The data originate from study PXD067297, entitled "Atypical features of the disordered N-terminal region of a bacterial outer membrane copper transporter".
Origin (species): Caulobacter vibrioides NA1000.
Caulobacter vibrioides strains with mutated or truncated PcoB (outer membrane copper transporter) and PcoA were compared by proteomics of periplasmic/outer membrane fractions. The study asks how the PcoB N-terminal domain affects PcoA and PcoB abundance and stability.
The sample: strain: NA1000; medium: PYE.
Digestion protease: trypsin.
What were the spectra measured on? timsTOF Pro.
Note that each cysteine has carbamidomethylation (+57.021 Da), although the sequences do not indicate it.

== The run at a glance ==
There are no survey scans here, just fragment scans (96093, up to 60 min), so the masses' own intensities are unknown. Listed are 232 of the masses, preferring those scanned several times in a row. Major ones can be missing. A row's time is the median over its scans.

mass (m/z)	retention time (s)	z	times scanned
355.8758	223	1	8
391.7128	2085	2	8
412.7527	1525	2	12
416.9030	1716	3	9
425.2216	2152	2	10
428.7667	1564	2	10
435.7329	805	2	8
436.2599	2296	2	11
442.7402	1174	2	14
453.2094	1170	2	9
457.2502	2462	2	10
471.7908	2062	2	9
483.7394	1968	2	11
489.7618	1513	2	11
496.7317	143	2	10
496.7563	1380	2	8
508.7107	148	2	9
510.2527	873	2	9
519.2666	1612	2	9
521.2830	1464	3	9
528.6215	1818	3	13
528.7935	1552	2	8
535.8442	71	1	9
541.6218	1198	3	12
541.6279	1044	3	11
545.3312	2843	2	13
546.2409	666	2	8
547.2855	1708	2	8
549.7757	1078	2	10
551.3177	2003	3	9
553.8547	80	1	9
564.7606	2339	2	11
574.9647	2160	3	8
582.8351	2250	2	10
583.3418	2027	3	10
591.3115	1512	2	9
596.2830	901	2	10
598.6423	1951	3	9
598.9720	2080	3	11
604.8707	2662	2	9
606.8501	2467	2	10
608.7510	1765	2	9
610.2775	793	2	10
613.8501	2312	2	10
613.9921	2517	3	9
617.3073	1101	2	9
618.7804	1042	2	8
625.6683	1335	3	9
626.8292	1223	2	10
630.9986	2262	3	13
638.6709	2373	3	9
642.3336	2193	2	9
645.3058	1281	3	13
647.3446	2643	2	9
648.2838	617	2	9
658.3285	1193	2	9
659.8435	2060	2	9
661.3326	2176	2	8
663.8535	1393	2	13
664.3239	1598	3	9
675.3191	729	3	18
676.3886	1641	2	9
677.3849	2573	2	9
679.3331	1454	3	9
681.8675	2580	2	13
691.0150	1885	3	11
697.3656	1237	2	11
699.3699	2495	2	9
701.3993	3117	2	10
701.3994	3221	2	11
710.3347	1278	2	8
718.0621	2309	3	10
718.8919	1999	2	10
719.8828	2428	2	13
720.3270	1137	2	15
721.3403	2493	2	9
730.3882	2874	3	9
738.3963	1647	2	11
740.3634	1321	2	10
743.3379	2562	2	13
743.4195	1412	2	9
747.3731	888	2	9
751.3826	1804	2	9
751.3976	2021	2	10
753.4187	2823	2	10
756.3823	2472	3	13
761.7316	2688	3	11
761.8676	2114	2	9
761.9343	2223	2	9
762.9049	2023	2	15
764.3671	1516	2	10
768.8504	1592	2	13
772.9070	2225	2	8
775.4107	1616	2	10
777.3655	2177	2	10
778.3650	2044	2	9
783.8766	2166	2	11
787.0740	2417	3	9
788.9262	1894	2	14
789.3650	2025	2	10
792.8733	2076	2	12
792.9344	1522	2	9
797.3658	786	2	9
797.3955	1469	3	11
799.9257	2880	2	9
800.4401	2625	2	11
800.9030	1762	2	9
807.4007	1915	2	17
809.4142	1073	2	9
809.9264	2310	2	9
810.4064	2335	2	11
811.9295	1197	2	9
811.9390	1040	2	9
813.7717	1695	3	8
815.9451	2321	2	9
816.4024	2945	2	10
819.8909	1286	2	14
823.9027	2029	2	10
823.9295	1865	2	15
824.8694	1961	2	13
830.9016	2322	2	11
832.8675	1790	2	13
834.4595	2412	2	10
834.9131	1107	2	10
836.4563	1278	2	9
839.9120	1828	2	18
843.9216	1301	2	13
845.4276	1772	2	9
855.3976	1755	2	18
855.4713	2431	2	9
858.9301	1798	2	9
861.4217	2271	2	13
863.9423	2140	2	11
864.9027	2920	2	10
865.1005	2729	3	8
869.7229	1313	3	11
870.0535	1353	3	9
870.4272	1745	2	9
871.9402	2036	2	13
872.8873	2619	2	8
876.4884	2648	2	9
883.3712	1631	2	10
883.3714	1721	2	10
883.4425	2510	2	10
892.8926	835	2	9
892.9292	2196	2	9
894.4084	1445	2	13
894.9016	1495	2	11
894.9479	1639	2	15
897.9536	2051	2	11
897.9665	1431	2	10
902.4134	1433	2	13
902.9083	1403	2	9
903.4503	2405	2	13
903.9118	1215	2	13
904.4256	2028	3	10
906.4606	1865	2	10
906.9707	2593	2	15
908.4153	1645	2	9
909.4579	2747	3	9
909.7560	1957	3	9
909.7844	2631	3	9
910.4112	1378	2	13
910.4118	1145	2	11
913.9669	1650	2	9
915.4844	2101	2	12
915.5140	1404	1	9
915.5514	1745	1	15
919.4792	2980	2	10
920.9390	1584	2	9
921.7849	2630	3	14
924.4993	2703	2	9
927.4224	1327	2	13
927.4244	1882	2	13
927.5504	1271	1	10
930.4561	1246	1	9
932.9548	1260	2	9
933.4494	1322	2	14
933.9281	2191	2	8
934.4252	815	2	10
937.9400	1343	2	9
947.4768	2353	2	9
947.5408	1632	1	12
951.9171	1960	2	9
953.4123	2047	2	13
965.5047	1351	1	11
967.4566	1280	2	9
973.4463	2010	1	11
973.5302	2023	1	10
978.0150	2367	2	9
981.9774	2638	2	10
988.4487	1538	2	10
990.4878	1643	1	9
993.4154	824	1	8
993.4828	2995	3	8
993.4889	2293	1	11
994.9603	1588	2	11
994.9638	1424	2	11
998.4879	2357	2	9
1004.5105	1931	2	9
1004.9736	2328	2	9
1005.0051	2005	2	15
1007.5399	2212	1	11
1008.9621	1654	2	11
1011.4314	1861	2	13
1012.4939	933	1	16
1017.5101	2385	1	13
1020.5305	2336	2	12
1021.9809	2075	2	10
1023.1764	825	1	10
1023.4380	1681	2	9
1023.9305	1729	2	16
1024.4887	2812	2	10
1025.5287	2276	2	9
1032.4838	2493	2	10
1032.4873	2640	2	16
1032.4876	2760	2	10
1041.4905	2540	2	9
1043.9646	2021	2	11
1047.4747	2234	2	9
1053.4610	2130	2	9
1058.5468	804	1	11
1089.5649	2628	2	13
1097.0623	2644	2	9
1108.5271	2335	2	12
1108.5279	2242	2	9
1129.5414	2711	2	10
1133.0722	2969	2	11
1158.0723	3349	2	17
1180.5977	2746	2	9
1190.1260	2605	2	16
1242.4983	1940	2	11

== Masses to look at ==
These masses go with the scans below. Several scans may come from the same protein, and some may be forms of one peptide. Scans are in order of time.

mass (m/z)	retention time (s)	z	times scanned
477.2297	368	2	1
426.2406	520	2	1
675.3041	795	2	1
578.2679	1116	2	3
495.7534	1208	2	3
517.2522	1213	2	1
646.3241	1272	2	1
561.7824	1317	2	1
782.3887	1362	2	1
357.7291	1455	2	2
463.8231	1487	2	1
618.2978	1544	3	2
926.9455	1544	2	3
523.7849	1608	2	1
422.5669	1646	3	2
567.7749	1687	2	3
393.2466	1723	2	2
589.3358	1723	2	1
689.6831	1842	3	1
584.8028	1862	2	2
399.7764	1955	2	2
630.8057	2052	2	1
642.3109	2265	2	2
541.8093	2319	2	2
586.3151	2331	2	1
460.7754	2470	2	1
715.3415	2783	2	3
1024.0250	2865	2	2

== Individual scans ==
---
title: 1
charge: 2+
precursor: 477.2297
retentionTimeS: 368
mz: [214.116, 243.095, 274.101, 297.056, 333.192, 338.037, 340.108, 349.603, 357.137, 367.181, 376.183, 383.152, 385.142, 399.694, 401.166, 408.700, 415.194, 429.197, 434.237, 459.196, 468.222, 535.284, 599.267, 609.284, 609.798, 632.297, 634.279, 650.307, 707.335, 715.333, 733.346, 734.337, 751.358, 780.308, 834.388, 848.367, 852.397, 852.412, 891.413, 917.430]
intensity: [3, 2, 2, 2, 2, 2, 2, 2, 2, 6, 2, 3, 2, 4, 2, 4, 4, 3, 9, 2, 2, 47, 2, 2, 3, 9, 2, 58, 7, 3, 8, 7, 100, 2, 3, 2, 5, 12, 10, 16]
Ion assignments: [(333.192, "y3"), (367.181, "y7-H2O++"), (376.183, "y7++"), (401.166, "b4-H2O"), (434.237, "y4"), (468.222, "parent-H2O++"), (535.284, "y5"), (632.297, "y6-H2O"), (650.307, "y6"), (733.346, "y7-H2O"), (734.337, "y7-NH3"), (751.358, "y7"), (834.388, "y8-H2O"), (852.412, "y8")]
Best match: TTTDTTTGR
Match probability: 0.99

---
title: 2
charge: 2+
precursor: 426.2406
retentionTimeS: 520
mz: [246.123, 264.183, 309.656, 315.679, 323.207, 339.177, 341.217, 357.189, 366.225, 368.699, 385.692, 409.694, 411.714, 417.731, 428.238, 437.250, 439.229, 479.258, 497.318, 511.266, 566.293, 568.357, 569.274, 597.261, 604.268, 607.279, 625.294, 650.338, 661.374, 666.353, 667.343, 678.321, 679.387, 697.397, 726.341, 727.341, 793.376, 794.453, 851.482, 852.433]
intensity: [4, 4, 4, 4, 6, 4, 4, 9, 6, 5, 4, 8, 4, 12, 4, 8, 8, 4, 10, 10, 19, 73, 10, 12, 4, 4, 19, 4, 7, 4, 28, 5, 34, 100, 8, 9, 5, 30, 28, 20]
Ion assignments: [(323.207, "y3-H2O"), (339.177, "int(EAR-H2O)"), (341.217, "y3"), (357.189, "int(EAR)"), (417.731, "parent-NH3++"), (497.318, "y4"), (511.266, "b5"), (568.357, "y5"), (679.387, "y6-H2O"), (697.397, "y6"), (794.453, "y7")]
Best match: GPEARPPK
Match probability: 0.99

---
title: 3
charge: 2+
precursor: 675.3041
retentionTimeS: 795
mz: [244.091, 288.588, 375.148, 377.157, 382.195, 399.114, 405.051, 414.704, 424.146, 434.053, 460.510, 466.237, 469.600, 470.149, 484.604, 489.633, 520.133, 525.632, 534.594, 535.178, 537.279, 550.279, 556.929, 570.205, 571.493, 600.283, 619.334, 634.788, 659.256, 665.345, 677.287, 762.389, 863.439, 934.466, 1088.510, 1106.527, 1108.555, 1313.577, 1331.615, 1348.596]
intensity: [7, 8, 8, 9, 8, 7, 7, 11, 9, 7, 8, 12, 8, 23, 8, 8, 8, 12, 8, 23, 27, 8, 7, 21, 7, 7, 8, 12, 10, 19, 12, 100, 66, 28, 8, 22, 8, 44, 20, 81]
Ion assignments: [(244.091, "b2"), (399.114, "b4-NH3"), (466.237, "y3"), (470.149, "b5-NH3"), (537.279, "y4"), (570.205, "b6-H2O"), (665.345, "y5"), (762.389, "y6"), (863.439, "y7"), (934.466, "y8"), (1088.510, "y10-H2O"), (1106.527, "y10")]
Best match: DQN(+0.98)GATPQAYQR
Match probability: 0.95

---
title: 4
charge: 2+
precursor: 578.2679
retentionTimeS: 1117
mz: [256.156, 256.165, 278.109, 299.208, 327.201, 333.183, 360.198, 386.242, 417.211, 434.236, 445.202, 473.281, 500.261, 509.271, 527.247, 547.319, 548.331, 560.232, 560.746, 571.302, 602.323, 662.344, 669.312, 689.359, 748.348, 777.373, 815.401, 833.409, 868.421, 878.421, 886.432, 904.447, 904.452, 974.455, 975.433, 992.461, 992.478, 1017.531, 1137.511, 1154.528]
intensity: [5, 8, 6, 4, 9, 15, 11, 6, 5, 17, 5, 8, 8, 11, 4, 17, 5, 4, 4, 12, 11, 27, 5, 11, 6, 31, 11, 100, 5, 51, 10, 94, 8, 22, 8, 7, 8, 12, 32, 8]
Ion assignments: [(278.109, "b2"), (333.183, "y3"), (417.211, "y4-NH3"), (434.236, "y4"), (547.319, "y5"), (662.344, "y6"), (777.373, "y7"), (878.421, "y8"), (974.455, "y9-H2O"), (975.433, "y9-NH3"), (992.461, "y9")]
Best match: YNTDDLTASR
Match probability: 0.99

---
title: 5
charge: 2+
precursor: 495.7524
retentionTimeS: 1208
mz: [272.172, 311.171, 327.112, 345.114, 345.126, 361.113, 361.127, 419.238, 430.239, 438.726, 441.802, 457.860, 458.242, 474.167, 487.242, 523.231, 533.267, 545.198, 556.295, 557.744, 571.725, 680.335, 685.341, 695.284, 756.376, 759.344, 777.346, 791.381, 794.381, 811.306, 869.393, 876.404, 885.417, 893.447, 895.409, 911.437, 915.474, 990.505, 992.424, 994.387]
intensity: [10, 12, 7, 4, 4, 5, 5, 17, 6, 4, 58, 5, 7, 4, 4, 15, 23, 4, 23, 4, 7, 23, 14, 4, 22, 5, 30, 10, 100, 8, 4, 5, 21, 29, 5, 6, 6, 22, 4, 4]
Ion assignments: [(311.171, "b3"), (458.242, "b4"), (487.242, "parent-NH3++"), (533.267, "y5"), (680.335, "y6"), (777.346, "y7-NH3"), (794.381, "y7"), (893.447, "y8"), (990.505, "parent")]
Best match: PVNFASAER
Match probability: 0.99

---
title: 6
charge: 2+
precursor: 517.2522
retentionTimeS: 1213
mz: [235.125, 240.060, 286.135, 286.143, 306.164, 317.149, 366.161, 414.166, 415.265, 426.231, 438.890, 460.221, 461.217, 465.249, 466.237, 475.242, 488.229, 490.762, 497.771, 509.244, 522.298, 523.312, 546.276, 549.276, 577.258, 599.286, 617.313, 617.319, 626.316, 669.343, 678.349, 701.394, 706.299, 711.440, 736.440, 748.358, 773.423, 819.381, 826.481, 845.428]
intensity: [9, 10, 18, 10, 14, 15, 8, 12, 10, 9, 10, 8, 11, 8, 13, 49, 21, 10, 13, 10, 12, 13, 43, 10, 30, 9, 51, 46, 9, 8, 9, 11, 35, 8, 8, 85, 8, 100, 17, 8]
Ion assignments: [(286.143, "b3"), (366.161, "y6-NH3++"), (475.242, "y3"), (546.276, "y4"), (617.313, "y5"), (748.358, "y6")]
Best match: GDLMAAYHR
Match probability: 0.90

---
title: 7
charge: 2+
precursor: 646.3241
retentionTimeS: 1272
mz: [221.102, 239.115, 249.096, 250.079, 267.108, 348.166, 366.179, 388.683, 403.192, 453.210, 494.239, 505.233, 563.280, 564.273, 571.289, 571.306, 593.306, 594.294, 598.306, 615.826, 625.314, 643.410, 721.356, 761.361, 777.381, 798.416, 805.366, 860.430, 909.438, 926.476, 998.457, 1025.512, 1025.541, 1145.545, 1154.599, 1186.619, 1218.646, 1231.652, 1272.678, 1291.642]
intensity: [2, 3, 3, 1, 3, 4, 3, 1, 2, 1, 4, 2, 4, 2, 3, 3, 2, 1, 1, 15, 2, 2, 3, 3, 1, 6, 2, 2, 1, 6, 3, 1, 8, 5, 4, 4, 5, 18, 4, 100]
Ion assignments: [(239.115, "a2"), (249.096, "b2-H2O"), (267.108, "b2"), (348.166, "b3-H2O"), (366.179, "b3"), (494.239, "b4"), (564.273, "b10-H2O++"), (571.289, "y5"), (593.306, "b5"), (721.356, "b6"), (761.361, "b7-NH3"), (798.416, "y7"), (909.438, "y8-NH3"), (926.476, "y8"), (998.457, "b9"), (1025.541, "y9"), (1145.545, "b10"), (1154.599, "y10"), (1291.642, "parent")]
Best match: HEVQVQGGYFK
Match probability: 0.99

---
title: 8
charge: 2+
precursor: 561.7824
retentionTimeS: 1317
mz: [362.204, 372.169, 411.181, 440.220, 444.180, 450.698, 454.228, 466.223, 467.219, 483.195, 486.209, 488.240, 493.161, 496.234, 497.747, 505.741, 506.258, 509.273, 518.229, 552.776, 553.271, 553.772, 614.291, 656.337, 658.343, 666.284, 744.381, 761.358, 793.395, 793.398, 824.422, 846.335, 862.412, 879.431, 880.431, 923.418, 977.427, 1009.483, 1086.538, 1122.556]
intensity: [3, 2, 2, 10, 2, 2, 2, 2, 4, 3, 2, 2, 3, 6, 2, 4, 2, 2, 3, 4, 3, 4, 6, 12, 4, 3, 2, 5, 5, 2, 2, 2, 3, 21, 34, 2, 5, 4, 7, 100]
Ion assignments: [(362.204, "y3"), (372.169, "int(SHF)"), (467.219, "b4"), (496.234, "y8-H2O++"), (509.273, "y4"), (552.776, "parent-H2O++"), (553.271, "parent-NH3++"), (614.291, "b5"), (656.337, "y5"), (761.358, "b6"), (793.398, "y6"), (862.412, "b7"), (880.431, "y7"), (1009.483, "y8"), (1122.556, "parent")]
Best match: IESHFFTNK
Match probability: 0.99

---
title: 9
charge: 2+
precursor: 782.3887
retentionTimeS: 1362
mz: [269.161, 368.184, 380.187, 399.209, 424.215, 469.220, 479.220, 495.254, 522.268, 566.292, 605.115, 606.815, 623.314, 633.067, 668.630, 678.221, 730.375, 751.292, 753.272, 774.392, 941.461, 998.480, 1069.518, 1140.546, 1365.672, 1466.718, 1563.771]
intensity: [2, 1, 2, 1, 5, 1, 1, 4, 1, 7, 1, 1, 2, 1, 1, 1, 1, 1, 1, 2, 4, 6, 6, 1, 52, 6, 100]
Ion assignments: [(424.215, "b5"), (495.254, "b6"), (566.292, "b7"), (623.314, "b8"), (730.375, "y8"), (941.461, "y11"), (998.480, "y12"), (1069.518, "y13"), (1140.546, "y14"), (1365.672, "y17"), (1466.718, "y18"), (1563.771, "parent")]
Best match: PTPGAAAGPGGPGGMGVGR
Match probability: 0.90

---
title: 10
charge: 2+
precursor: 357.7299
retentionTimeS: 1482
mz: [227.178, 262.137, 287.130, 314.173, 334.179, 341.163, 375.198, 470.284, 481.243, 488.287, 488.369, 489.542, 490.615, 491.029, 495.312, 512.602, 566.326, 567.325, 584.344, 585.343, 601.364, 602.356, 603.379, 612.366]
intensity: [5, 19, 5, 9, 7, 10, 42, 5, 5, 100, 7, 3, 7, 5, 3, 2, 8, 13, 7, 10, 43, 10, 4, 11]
Ion assignments: nothing assigned
Best match: unassigned

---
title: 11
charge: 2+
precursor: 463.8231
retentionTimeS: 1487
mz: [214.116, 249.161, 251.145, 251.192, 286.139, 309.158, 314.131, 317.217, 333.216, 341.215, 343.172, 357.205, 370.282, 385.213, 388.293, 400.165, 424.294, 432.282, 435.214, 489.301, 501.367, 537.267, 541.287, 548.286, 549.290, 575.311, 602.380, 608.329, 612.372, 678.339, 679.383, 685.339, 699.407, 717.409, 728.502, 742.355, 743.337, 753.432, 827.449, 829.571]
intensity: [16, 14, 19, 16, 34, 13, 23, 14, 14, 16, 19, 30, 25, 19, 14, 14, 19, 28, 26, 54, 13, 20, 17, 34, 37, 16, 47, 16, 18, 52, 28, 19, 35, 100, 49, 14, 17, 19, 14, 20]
Ion assignments: [(251.192, "y4++"), (370.282, "y3-H2O"), (388.293, "y3"), (501.367, "y4"), (728.502, "y6")]
Best match: VVNIILKK
Match probability: 0.90

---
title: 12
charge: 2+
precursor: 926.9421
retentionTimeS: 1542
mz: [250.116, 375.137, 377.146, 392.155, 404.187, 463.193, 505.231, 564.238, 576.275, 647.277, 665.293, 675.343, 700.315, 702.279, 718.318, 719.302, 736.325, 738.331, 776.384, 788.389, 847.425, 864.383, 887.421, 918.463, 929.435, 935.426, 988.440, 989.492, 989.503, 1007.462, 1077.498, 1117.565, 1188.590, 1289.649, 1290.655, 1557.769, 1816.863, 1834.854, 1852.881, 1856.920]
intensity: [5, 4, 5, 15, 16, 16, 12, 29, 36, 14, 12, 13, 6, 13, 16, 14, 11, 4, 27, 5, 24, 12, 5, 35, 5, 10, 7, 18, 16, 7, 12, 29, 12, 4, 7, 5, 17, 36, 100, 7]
Ion assignments: [(250.116, "a2"), (375.137, "b3-NH3"), (392.155, "b3"), (404.187, "y4"), (463.193, "b4"), (505.231, "y5"), (564.238, "b5"), (576.275, "y6"), (647.277, "b6-H2O"), (665.293, "b6"), (675.343, "y7"), (718.318, "b7-H2O"), (719.302, "b7-NH3"), (736.325, "b7"), (776.384, "y8"), (788.389, "y17++"), (847.425, "y9"), (864.383, "b8"), (918.463, "y10"), (935.426, "b9"), (988.440, "b10-H2O"), (989.503, "y11"), (1077.498, "b11"), (1117.565, "y12"), (1188.590, "y13"), (1289.649, "y14"), (1557.769, "y17-H2O"), (1852.881, "parent")]
Best match: NYNATTAQAAATVATDGGR
Match probability: 0.99

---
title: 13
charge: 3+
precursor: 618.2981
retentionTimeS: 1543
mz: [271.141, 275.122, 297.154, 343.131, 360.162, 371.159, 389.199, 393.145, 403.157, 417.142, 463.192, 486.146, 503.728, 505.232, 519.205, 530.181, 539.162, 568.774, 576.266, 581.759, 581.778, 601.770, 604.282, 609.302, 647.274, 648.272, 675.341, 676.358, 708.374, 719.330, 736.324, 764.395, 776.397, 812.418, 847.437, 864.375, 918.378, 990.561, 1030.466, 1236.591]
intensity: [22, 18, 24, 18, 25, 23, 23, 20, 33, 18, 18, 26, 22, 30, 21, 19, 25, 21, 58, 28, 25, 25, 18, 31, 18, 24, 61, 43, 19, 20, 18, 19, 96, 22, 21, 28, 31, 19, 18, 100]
Same neutral mass as scan 12, at another charge and at about the same time. Shared peaks include that scan's b4, b7, b8, y5, y6, y7, y8 and y9.
Ion assignments: [(271.141, "int(AQA)"), (463.192, "b4"), (505.232, "y5"), (576.266, "y6"), (647.274, "b6-H2O"), (648.272, "b6-NH3"), (675.341, "y7"), (736.324, "b7"), (776.397, "y8"), (847.437, "y9"), (864.375, "b8"), (918.378, "b9-NH3")]
Best match: NYNATTAQAAATVATDGGR
Match probability: 0.90

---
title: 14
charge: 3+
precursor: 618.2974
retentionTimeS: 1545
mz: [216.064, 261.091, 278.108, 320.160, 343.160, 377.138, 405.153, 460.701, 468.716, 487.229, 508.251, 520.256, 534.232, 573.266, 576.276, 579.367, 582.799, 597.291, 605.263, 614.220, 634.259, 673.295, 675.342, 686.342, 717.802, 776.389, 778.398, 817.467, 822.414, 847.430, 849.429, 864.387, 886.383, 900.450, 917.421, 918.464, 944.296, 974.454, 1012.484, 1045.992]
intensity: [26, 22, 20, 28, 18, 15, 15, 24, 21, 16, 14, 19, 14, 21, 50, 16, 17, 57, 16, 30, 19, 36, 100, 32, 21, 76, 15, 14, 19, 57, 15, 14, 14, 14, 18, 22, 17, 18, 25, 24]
The same neutral mass as scan 12, in a different charge state and at about the same time. Shared peaks include scan 12's b8, y6, y7, y8, y9 and y10.
Ion assignments: [(261.091, "b2-NH3"), (278.108, "b2"), (487.229, "y5-H2O"), (576.276, "y6"), (675.342, "y7"), (776.389, "y8"), (847.430, "y9"), (864.387, "b8"), (900.450, "y10-H2O"), (917.421, "b9-H2O"), (918.464, "y10")]
Best match: NYNATTAQAAATVATDGGR
Match probability: 0.90

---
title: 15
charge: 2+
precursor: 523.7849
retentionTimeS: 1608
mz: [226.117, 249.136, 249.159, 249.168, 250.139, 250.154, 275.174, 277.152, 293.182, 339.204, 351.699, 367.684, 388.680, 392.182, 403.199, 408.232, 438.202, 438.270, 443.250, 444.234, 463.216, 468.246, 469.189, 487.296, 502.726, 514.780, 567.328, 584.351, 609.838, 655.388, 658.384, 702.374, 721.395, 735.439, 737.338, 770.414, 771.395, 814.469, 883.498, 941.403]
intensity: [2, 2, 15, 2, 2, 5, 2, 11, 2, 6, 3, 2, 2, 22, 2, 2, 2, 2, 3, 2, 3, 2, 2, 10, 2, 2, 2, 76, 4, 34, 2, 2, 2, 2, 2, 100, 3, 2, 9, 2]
Ion assignments: [(226.117, "int(APG)"), (249.159, "a2"), (277.152, "b2"), (339.204, "int(PGAL)"), (392.182, "b3"), (463.216, "b4"), (487.296, "y5"), (514.780, "parent-H2O++"), (567.328, "y6-NH3"), (584.351, "y6"), (655.388, "y7"), (770.414, "y8"), (883.498, "y9")]
Best match: YIDAPGALAR
Match probability: 0.99

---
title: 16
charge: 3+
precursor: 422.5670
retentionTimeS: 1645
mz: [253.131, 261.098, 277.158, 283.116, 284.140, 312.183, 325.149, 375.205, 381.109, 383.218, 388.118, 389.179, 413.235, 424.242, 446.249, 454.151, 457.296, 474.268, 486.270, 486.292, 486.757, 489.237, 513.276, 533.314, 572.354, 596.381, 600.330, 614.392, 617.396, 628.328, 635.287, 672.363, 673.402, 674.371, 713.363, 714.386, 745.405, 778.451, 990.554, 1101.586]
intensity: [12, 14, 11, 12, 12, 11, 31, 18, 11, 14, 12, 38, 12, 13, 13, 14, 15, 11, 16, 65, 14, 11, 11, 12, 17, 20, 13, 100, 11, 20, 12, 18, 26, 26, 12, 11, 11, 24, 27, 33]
Ion assignments: [(375.205, "b3"), (446.249, "y7++"), (486.292, "y4"), (489.237, "b4"), (596.381, "y5-H2O"), (614.392, "y5"), (635.287, "b5-NH3"), (990.554, "b8"), (1101.586, "b9-H2O")]
Best match: FQVNYKPLEK
Match probability: 0.98

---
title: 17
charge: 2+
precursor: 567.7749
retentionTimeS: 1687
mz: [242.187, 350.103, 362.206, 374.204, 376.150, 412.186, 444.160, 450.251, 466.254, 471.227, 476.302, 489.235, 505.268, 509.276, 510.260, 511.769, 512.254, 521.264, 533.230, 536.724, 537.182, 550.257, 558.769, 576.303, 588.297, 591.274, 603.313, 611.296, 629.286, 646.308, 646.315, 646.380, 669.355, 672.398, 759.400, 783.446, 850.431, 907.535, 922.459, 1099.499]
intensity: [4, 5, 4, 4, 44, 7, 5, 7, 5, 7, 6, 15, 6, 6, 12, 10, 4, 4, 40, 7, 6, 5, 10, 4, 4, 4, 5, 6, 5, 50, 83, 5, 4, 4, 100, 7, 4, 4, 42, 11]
Ion assignments: [(374.204, "int(PYL)"), (376.150, "b3"), (471.227, "b4-H2O"), (489.235, "b4"), (510.260, "y8++"), (533.230, "y4"), (558.769, "parent-H2O++"), (629.286, "y5-NH3"), (646.315, "y5"), (759.400, "y6"), (922.459, "y7")]
Best match: DPYLLENDR
Match probability: 0.99

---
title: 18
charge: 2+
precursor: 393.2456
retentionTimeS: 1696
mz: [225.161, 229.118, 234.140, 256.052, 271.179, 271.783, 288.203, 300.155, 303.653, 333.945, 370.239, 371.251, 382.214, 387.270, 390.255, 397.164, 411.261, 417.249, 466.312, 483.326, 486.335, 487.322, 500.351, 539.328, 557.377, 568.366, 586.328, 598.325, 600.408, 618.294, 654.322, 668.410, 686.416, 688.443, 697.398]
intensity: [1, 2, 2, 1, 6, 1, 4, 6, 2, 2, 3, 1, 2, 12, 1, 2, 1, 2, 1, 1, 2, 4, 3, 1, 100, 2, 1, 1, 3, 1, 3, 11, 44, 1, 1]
Ion assignments: [(229.118, "b2"), (271.179, "y2-NH3"), (288.203, "y2"), (300.155, "int(EGL)"), (370.239, "y3-NH3"), (387.270, "y3"), (483.326, "y4-NH3"), (500.351, "y4"), (557.377, "y5"), (668.410, "y6-H2O"), (686.416, "y6")]
Best match: VEGLVLR
Match probability: 0.99

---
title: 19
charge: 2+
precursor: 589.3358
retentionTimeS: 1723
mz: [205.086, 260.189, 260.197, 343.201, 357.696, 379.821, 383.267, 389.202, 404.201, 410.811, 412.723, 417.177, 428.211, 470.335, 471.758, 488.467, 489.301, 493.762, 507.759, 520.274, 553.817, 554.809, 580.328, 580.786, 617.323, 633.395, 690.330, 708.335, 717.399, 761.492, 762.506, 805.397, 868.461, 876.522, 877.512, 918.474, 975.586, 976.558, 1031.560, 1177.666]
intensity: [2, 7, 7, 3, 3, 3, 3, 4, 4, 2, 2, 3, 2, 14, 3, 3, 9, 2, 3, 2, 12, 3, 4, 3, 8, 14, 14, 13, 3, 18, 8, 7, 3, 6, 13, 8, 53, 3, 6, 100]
Ion assignments: [(260.197, "y2"), (417.177, "b4"), (470.335, "y4"), (553.817, "y9++"), (580.328, "parent-H2O++"), (633.395, "y5"), (690.330, "b6-H2O"), (708.335, "b6"), (761.492, "y6"), (805.397, "b7"), (876.522, "y7"), (918.474, "b8"), (975.586, "y8"), (1031.560, "b9"), (1177.666, "parent")]
Best match: AMVDKYPILK
Match probability: 0.99

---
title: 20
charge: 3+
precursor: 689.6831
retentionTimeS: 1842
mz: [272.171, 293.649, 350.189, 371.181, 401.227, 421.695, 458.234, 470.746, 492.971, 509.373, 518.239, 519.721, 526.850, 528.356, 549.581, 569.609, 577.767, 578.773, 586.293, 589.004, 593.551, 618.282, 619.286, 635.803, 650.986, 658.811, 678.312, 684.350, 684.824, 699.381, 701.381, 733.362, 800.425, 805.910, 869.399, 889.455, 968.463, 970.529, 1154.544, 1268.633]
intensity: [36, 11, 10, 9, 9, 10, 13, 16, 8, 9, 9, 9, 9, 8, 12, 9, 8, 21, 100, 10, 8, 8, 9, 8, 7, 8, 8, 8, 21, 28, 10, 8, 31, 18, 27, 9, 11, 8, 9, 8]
Ion assignments: [(272.171, "y2"), (293.649, "y5++"), (350.189, "y6++"), (458.234, "y4"), (577.767, "b11++"), (586.293, "y5"), (699.381, "y6"), (800.425, "y7"), (869.399, "b8"), (968.463, "b9"), (970.529, "y9")]
Best match: VKDEGPNEVEGLTIQADPR
Match probability: 0.99

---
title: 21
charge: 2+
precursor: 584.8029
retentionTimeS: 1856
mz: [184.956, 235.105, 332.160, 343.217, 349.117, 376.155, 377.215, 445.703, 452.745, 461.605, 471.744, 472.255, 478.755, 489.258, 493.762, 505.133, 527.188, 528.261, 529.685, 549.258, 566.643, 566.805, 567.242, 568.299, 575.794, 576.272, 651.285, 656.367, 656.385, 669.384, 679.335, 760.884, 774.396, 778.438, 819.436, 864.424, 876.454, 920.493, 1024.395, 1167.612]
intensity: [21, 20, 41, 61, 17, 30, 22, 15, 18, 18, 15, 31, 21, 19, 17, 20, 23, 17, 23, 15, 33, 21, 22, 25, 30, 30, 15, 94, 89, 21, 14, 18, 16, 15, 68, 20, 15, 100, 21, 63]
Ion assignments: [(332.160, "b3-H2O"), (472.255, "y4"), (568.299, "y5-NH3"), (575.794, "parent-H2O++"), (656.367, "y6"), (679.335, "b6-H2O"), (819.436, "y7"), (920.493, "y8")]
Best match: FTTYAIEAPR
Match probability: 0.90

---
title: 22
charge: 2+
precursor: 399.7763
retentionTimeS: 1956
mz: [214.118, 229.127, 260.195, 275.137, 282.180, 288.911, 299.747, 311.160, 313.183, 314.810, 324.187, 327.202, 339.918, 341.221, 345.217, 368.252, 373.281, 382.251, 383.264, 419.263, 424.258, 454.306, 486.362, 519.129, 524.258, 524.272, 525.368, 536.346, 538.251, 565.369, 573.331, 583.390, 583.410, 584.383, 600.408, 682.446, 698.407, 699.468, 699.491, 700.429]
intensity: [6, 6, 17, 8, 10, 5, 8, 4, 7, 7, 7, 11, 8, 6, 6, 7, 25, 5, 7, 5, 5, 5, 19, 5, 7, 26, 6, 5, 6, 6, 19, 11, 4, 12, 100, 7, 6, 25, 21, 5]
Relative to scan 11, the neutral mass is about 128.09 Da lighter. Moved by the same mass: scan 11's y3 to 260.195 (y2 here), y4 to 373.281 (y3 here), y6 to 600.408 (y5 here).
Ion assignments: [(214.118, "int(VN)"), (260.195, "y2"), (313.183, "b3"), (327.202, "int(VNI)"), (373.281, "y3"), (486.362, "y4"), (583.390, "y5-NH3"), (600.408, "y5"), (682.446, "y6-NH3"), (699.468, "y6")]
Best match: VVNIILK
Match probability: 0.99

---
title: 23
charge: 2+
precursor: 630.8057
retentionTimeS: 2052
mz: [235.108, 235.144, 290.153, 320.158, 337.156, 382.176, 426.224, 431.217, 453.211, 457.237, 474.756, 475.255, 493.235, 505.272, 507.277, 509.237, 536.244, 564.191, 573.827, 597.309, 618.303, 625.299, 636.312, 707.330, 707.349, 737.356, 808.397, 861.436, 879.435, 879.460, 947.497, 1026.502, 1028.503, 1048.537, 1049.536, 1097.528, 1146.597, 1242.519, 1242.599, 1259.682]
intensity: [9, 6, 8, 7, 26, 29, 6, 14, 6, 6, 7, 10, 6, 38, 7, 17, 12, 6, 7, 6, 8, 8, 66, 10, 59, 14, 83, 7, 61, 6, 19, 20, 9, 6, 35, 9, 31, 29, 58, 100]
Ion assignments: [(235.108, "b2"), (320.158, "int(FAT)"), (382.176, "b3"), (431.217, "y9-H2O++"), (453.211, "b4"), (505.272, "y5"), (618.303, "y6-H2O"), (625.299, "b6"), (636.312, "y6"), (707.349, "y7"), (808.397, "y8"), (879.435, "y9"), (1026.502, "y10")]
Best match: YAFATAMSSVGR
Match probability: 0.99

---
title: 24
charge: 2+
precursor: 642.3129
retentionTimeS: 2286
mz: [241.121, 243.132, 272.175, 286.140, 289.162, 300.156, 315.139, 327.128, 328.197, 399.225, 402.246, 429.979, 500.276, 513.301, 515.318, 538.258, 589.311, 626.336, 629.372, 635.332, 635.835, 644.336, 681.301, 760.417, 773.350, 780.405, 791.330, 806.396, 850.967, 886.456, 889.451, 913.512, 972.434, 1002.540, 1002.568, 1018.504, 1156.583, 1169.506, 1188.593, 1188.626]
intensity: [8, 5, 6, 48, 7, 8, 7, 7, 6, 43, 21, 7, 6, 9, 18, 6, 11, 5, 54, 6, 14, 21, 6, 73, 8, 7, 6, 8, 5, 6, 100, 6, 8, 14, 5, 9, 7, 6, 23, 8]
Ion assignments: nothing assigned
Best match: none found

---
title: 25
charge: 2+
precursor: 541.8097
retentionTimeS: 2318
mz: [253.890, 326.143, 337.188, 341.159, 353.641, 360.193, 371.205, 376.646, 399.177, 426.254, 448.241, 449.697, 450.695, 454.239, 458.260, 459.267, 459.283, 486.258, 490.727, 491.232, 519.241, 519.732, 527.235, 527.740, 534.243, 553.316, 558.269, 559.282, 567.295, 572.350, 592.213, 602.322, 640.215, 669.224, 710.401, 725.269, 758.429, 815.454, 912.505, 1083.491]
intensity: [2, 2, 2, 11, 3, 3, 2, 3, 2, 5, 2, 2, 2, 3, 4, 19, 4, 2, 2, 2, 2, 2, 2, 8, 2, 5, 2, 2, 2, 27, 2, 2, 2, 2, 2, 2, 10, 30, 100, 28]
Ion assignments: [(341.159, "int(PGW)"), (371.205, "y6-NH3++"), (448.241, "y8-NH3++"), (459.267, "y4"), (553.316, "int(PGWIV)"), (572.350, "y5"), (758.429, "y6"), (815.454, "y7"), (912.505, "y8")]
Best match: GIPGWIVQGR
Match probability: 0.99

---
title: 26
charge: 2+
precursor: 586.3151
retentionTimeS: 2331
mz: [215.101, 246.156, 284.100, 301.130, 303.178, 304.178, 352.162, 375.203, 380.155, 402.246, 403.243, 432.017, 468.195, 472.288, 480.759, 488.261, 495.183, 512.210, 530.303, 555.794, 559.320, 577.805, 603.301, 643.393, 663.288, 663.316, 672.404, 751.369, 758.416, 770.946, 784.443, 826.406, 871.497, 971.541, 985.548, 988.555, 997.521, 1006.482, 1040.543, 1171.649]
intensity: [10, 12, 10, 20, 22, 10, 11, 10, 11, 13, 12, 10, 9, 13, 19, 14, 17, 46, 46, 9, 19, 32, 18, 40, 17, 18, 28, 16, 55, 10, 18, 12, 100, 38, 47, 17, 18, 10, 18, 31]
Ion assignments: [(284.100, "b2-NH3"), (301.130, "b2"), (303.178, "y2"), (402.246, "y3"), (512.210, "b4-NH3"), (530.303, "y4"), (577.805, "parent-NH3++"), (643.393, "y5"), (758.416, "y6"), (871.497, "y7"), (985.548, "y8"), (997.521, "b8")]
Best match: WNLDLQVQR
Match probability: 0.99

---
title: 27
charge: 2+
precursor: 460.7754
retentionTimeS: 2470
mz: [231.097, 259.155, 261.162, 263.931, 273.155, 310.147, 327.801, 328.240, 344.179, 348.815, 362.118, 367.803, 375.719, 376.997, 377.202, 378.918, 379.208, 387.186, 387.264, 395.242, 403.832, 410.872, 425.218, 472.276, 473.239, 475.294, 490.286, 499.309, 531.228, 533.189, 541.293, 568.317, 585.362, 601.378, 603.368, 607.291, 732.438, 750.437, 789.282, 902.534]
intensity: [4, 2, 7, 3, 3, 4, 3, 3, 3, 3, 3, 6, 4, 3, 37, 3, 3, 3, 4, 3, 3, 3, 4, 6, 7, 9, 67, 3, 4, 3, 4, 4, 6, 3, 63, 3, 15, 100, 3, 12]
Ion assignments: [(231.097, "int(TE)"), (344.179, "int(LTE)"), (375.719, "y6++"), (377.202, "y3"), (472.276, "y4-H2O"), (490.286, "y4"), (585.362, "y5-H2O"), (603.368, "y5"), (750.437, "y6")]
Best match: GIFLLTEK
Match probability: 0.99

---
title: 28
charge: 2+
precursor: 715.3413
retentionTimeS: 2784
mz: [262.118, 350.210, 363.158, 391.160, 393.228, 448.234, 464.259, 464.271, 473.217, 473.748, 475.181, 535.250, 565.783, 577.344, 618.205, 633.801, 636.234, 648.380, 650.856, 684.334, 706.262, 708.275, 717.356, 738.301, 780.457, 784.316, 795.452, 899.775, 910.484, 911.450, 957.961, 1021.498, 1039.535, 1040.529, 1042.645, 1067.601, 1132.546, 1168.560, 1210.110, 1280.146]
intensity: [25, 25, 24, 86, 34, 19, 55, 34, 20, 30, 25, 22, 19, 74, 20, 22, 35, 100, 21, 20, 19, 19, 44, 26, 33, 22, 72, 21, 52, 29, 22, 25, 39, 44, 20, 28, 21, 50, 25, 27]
Ion assignments: [(262.118, "b2"), (391.160, "b3"), (393.228, "y3"), (464.259, "y4"), (577.344, "y5"), (618.205, "b5-NH3"), (648.380, "y6"), (795.452, "y7"), (910.484, "y8"), (1021.498, "y9-H2O"), (1168.560, "y10")]
Best match: FNEEDFAIAFAR
Match probability: 0.99

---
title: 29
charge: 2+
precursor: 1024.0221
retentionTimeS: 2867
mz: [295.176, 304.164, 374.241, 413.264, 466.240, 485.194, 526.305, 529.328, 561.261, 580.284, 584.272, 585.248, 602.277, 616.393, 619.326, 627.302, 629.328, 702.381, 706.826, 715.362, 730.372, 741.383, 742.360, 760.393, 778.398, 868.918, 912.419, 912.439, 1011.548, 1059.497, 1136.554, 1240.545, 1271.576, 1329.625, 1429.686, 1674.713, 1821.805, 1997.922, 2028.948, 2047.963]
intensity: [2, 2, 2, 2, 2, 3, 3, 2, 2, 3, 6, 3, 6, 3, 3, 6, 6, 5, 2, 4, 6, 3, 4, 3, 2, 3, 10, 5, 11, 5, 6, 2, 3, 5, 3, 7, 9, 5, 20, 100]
Ion assignments: [(304.164, "y2"), (485.194, "b5-H2O"), (584.272, "b6-H2O"), (585.248, "b6-NH3"), (602.277, "b6"), (629.328, "y5"), (715.362, "b7"), (730.372, "y6"), (1011.548, "y9")]
Best match: AETSNVISSFPAITPDLER
Match probability: 0.90
Another precursor seems to contribute: ILFMNTGPDFPTSSYETK (2+, m/z 1024.48): b3 374.241, b5 619.326, y5 627.302, y9 1059.497, y11 1271.576, y16 1821.805

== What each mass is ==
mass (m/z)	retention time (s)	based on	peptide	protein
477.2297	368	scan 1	TTTDTTTGR	TonB-dependent outer membrane receptor (A0A0H3C874)
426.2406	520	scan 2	GPEARPPK	Proline iminopeptidase (A0A0H3C7R9)
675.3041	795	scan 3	DQN(+0.98)GATPQAYQR	TonB-dependent outer membrane receptor (A0A0H3C874)
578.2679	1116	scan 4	YNTDDLTASR	TonB-dependent outer membrane receptor (A0A0H3C874)
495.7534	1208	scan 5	PVNFASAER	TonB-dependent outer membrane receptor (A0A0H3C874)
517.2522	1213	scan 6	GDLMAAYHR	Proline iminopeptidase (A0A0H3C7R9)
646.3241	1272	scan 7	HEVQVQGGYFK	TonB-dependent outer membrane receptor (A0A0H3C874)
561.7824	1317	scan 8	IESHFFTNK	Proline iminopeptidase (A0A0H3C7R9)
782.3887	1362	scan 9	PTPGAAAGPGGPGGMGVGR	TonB-dependent outer membrane receptor (A0A0H3C874)
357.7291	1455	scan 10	unknown	-
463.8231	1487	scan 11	VVNIILKK	TonB-dependent outer membrane receptor (A0A0H3C874)
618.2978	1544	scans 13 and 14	NYNATTAQAAATVATDGGR	TonB-dependent outer membrane receptor (A0A0H3C874)
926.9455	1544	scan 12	NYNATTAQAAATVATDGGR	TonB-dependent outer membrane receptor (A0A0H3C874)
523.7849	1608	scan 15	YIDAPGALAR	TonB-dependent outer membrane receptor (A0A0H3C874)
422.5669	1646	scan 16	FQVNYKPLEK	TonB-dependent outer membrane receptor (A0A0H3C874)
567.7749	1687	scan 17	DPYLLENDR	TonB-dependent outer membrane receptor (A0A0H3C874)
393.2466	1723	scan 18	VEGLVLR	Proline iminopeptidase (A0A0H3C7R9)
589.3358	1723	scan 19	AMVDKYPILK	TonB-dependent outer membrane receptor (A0A0H3C874)
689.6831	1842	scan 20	VKDEGPNEVEGLTIQADPR	TonB-dependent outer membrane receptor (A0A0H3C874)
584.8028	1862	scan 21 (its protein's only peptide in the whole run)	FTTYAIEAPR	panD (rests on one peptide)
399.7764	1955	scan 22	VVNIILK	TonB-dependent outer membrane receptor (A0A0H3C874)
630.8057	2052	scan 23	YAFATAMSSVGR	Proline iminopeptidase (A0A0H3C7R9)
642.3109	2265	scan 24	unknown	-
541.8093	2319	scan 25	GIPGWIVQGR	Proline iminopeptidase (A0A0H3C7R9)
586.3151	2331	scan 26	WNLDLQVQR	TonB-dependent outer membrane receptor (A0A0H3C874)
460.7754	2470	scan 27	GIFLLTEK	Proline iminopeptidase (A0A0H3C7R9)
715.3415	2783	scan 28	FNEEDFAIAFAR	Proline iminopeptidase (A0A0H3C7R9)
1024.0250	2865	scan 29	AETSNVISSFPAITPDLER	TonB-dependent outer membrane receptor (A0A0H3C874)

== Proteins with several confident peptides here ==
- Scans 1, 3, 4, 5, 7, 9, 11, 12, 13, 14, 15, 16, 17, 19, 20, 22, 26 and 29: 16 peptides of TonB-dependent outer membrane receptor (CCNA_02106, A0A0H3C874). These scans cover residues 43-61, 156-182, 200-217, 280-289, 356-365, 396-404, 616-625, 637-655, 676-684, 700-718, 801-811, 861-870 and 890-901 of its 919 residues.
- Scans 2, 6, 8, 18, 23, 25, 27 and 28: 8 peptides of Proline iminopeptidase (CCNA_01285, A0A0H3C7R9). These scans cover residues 4-15, 141-155, 186-194, 223-251 and 269-278 of its 329 residues.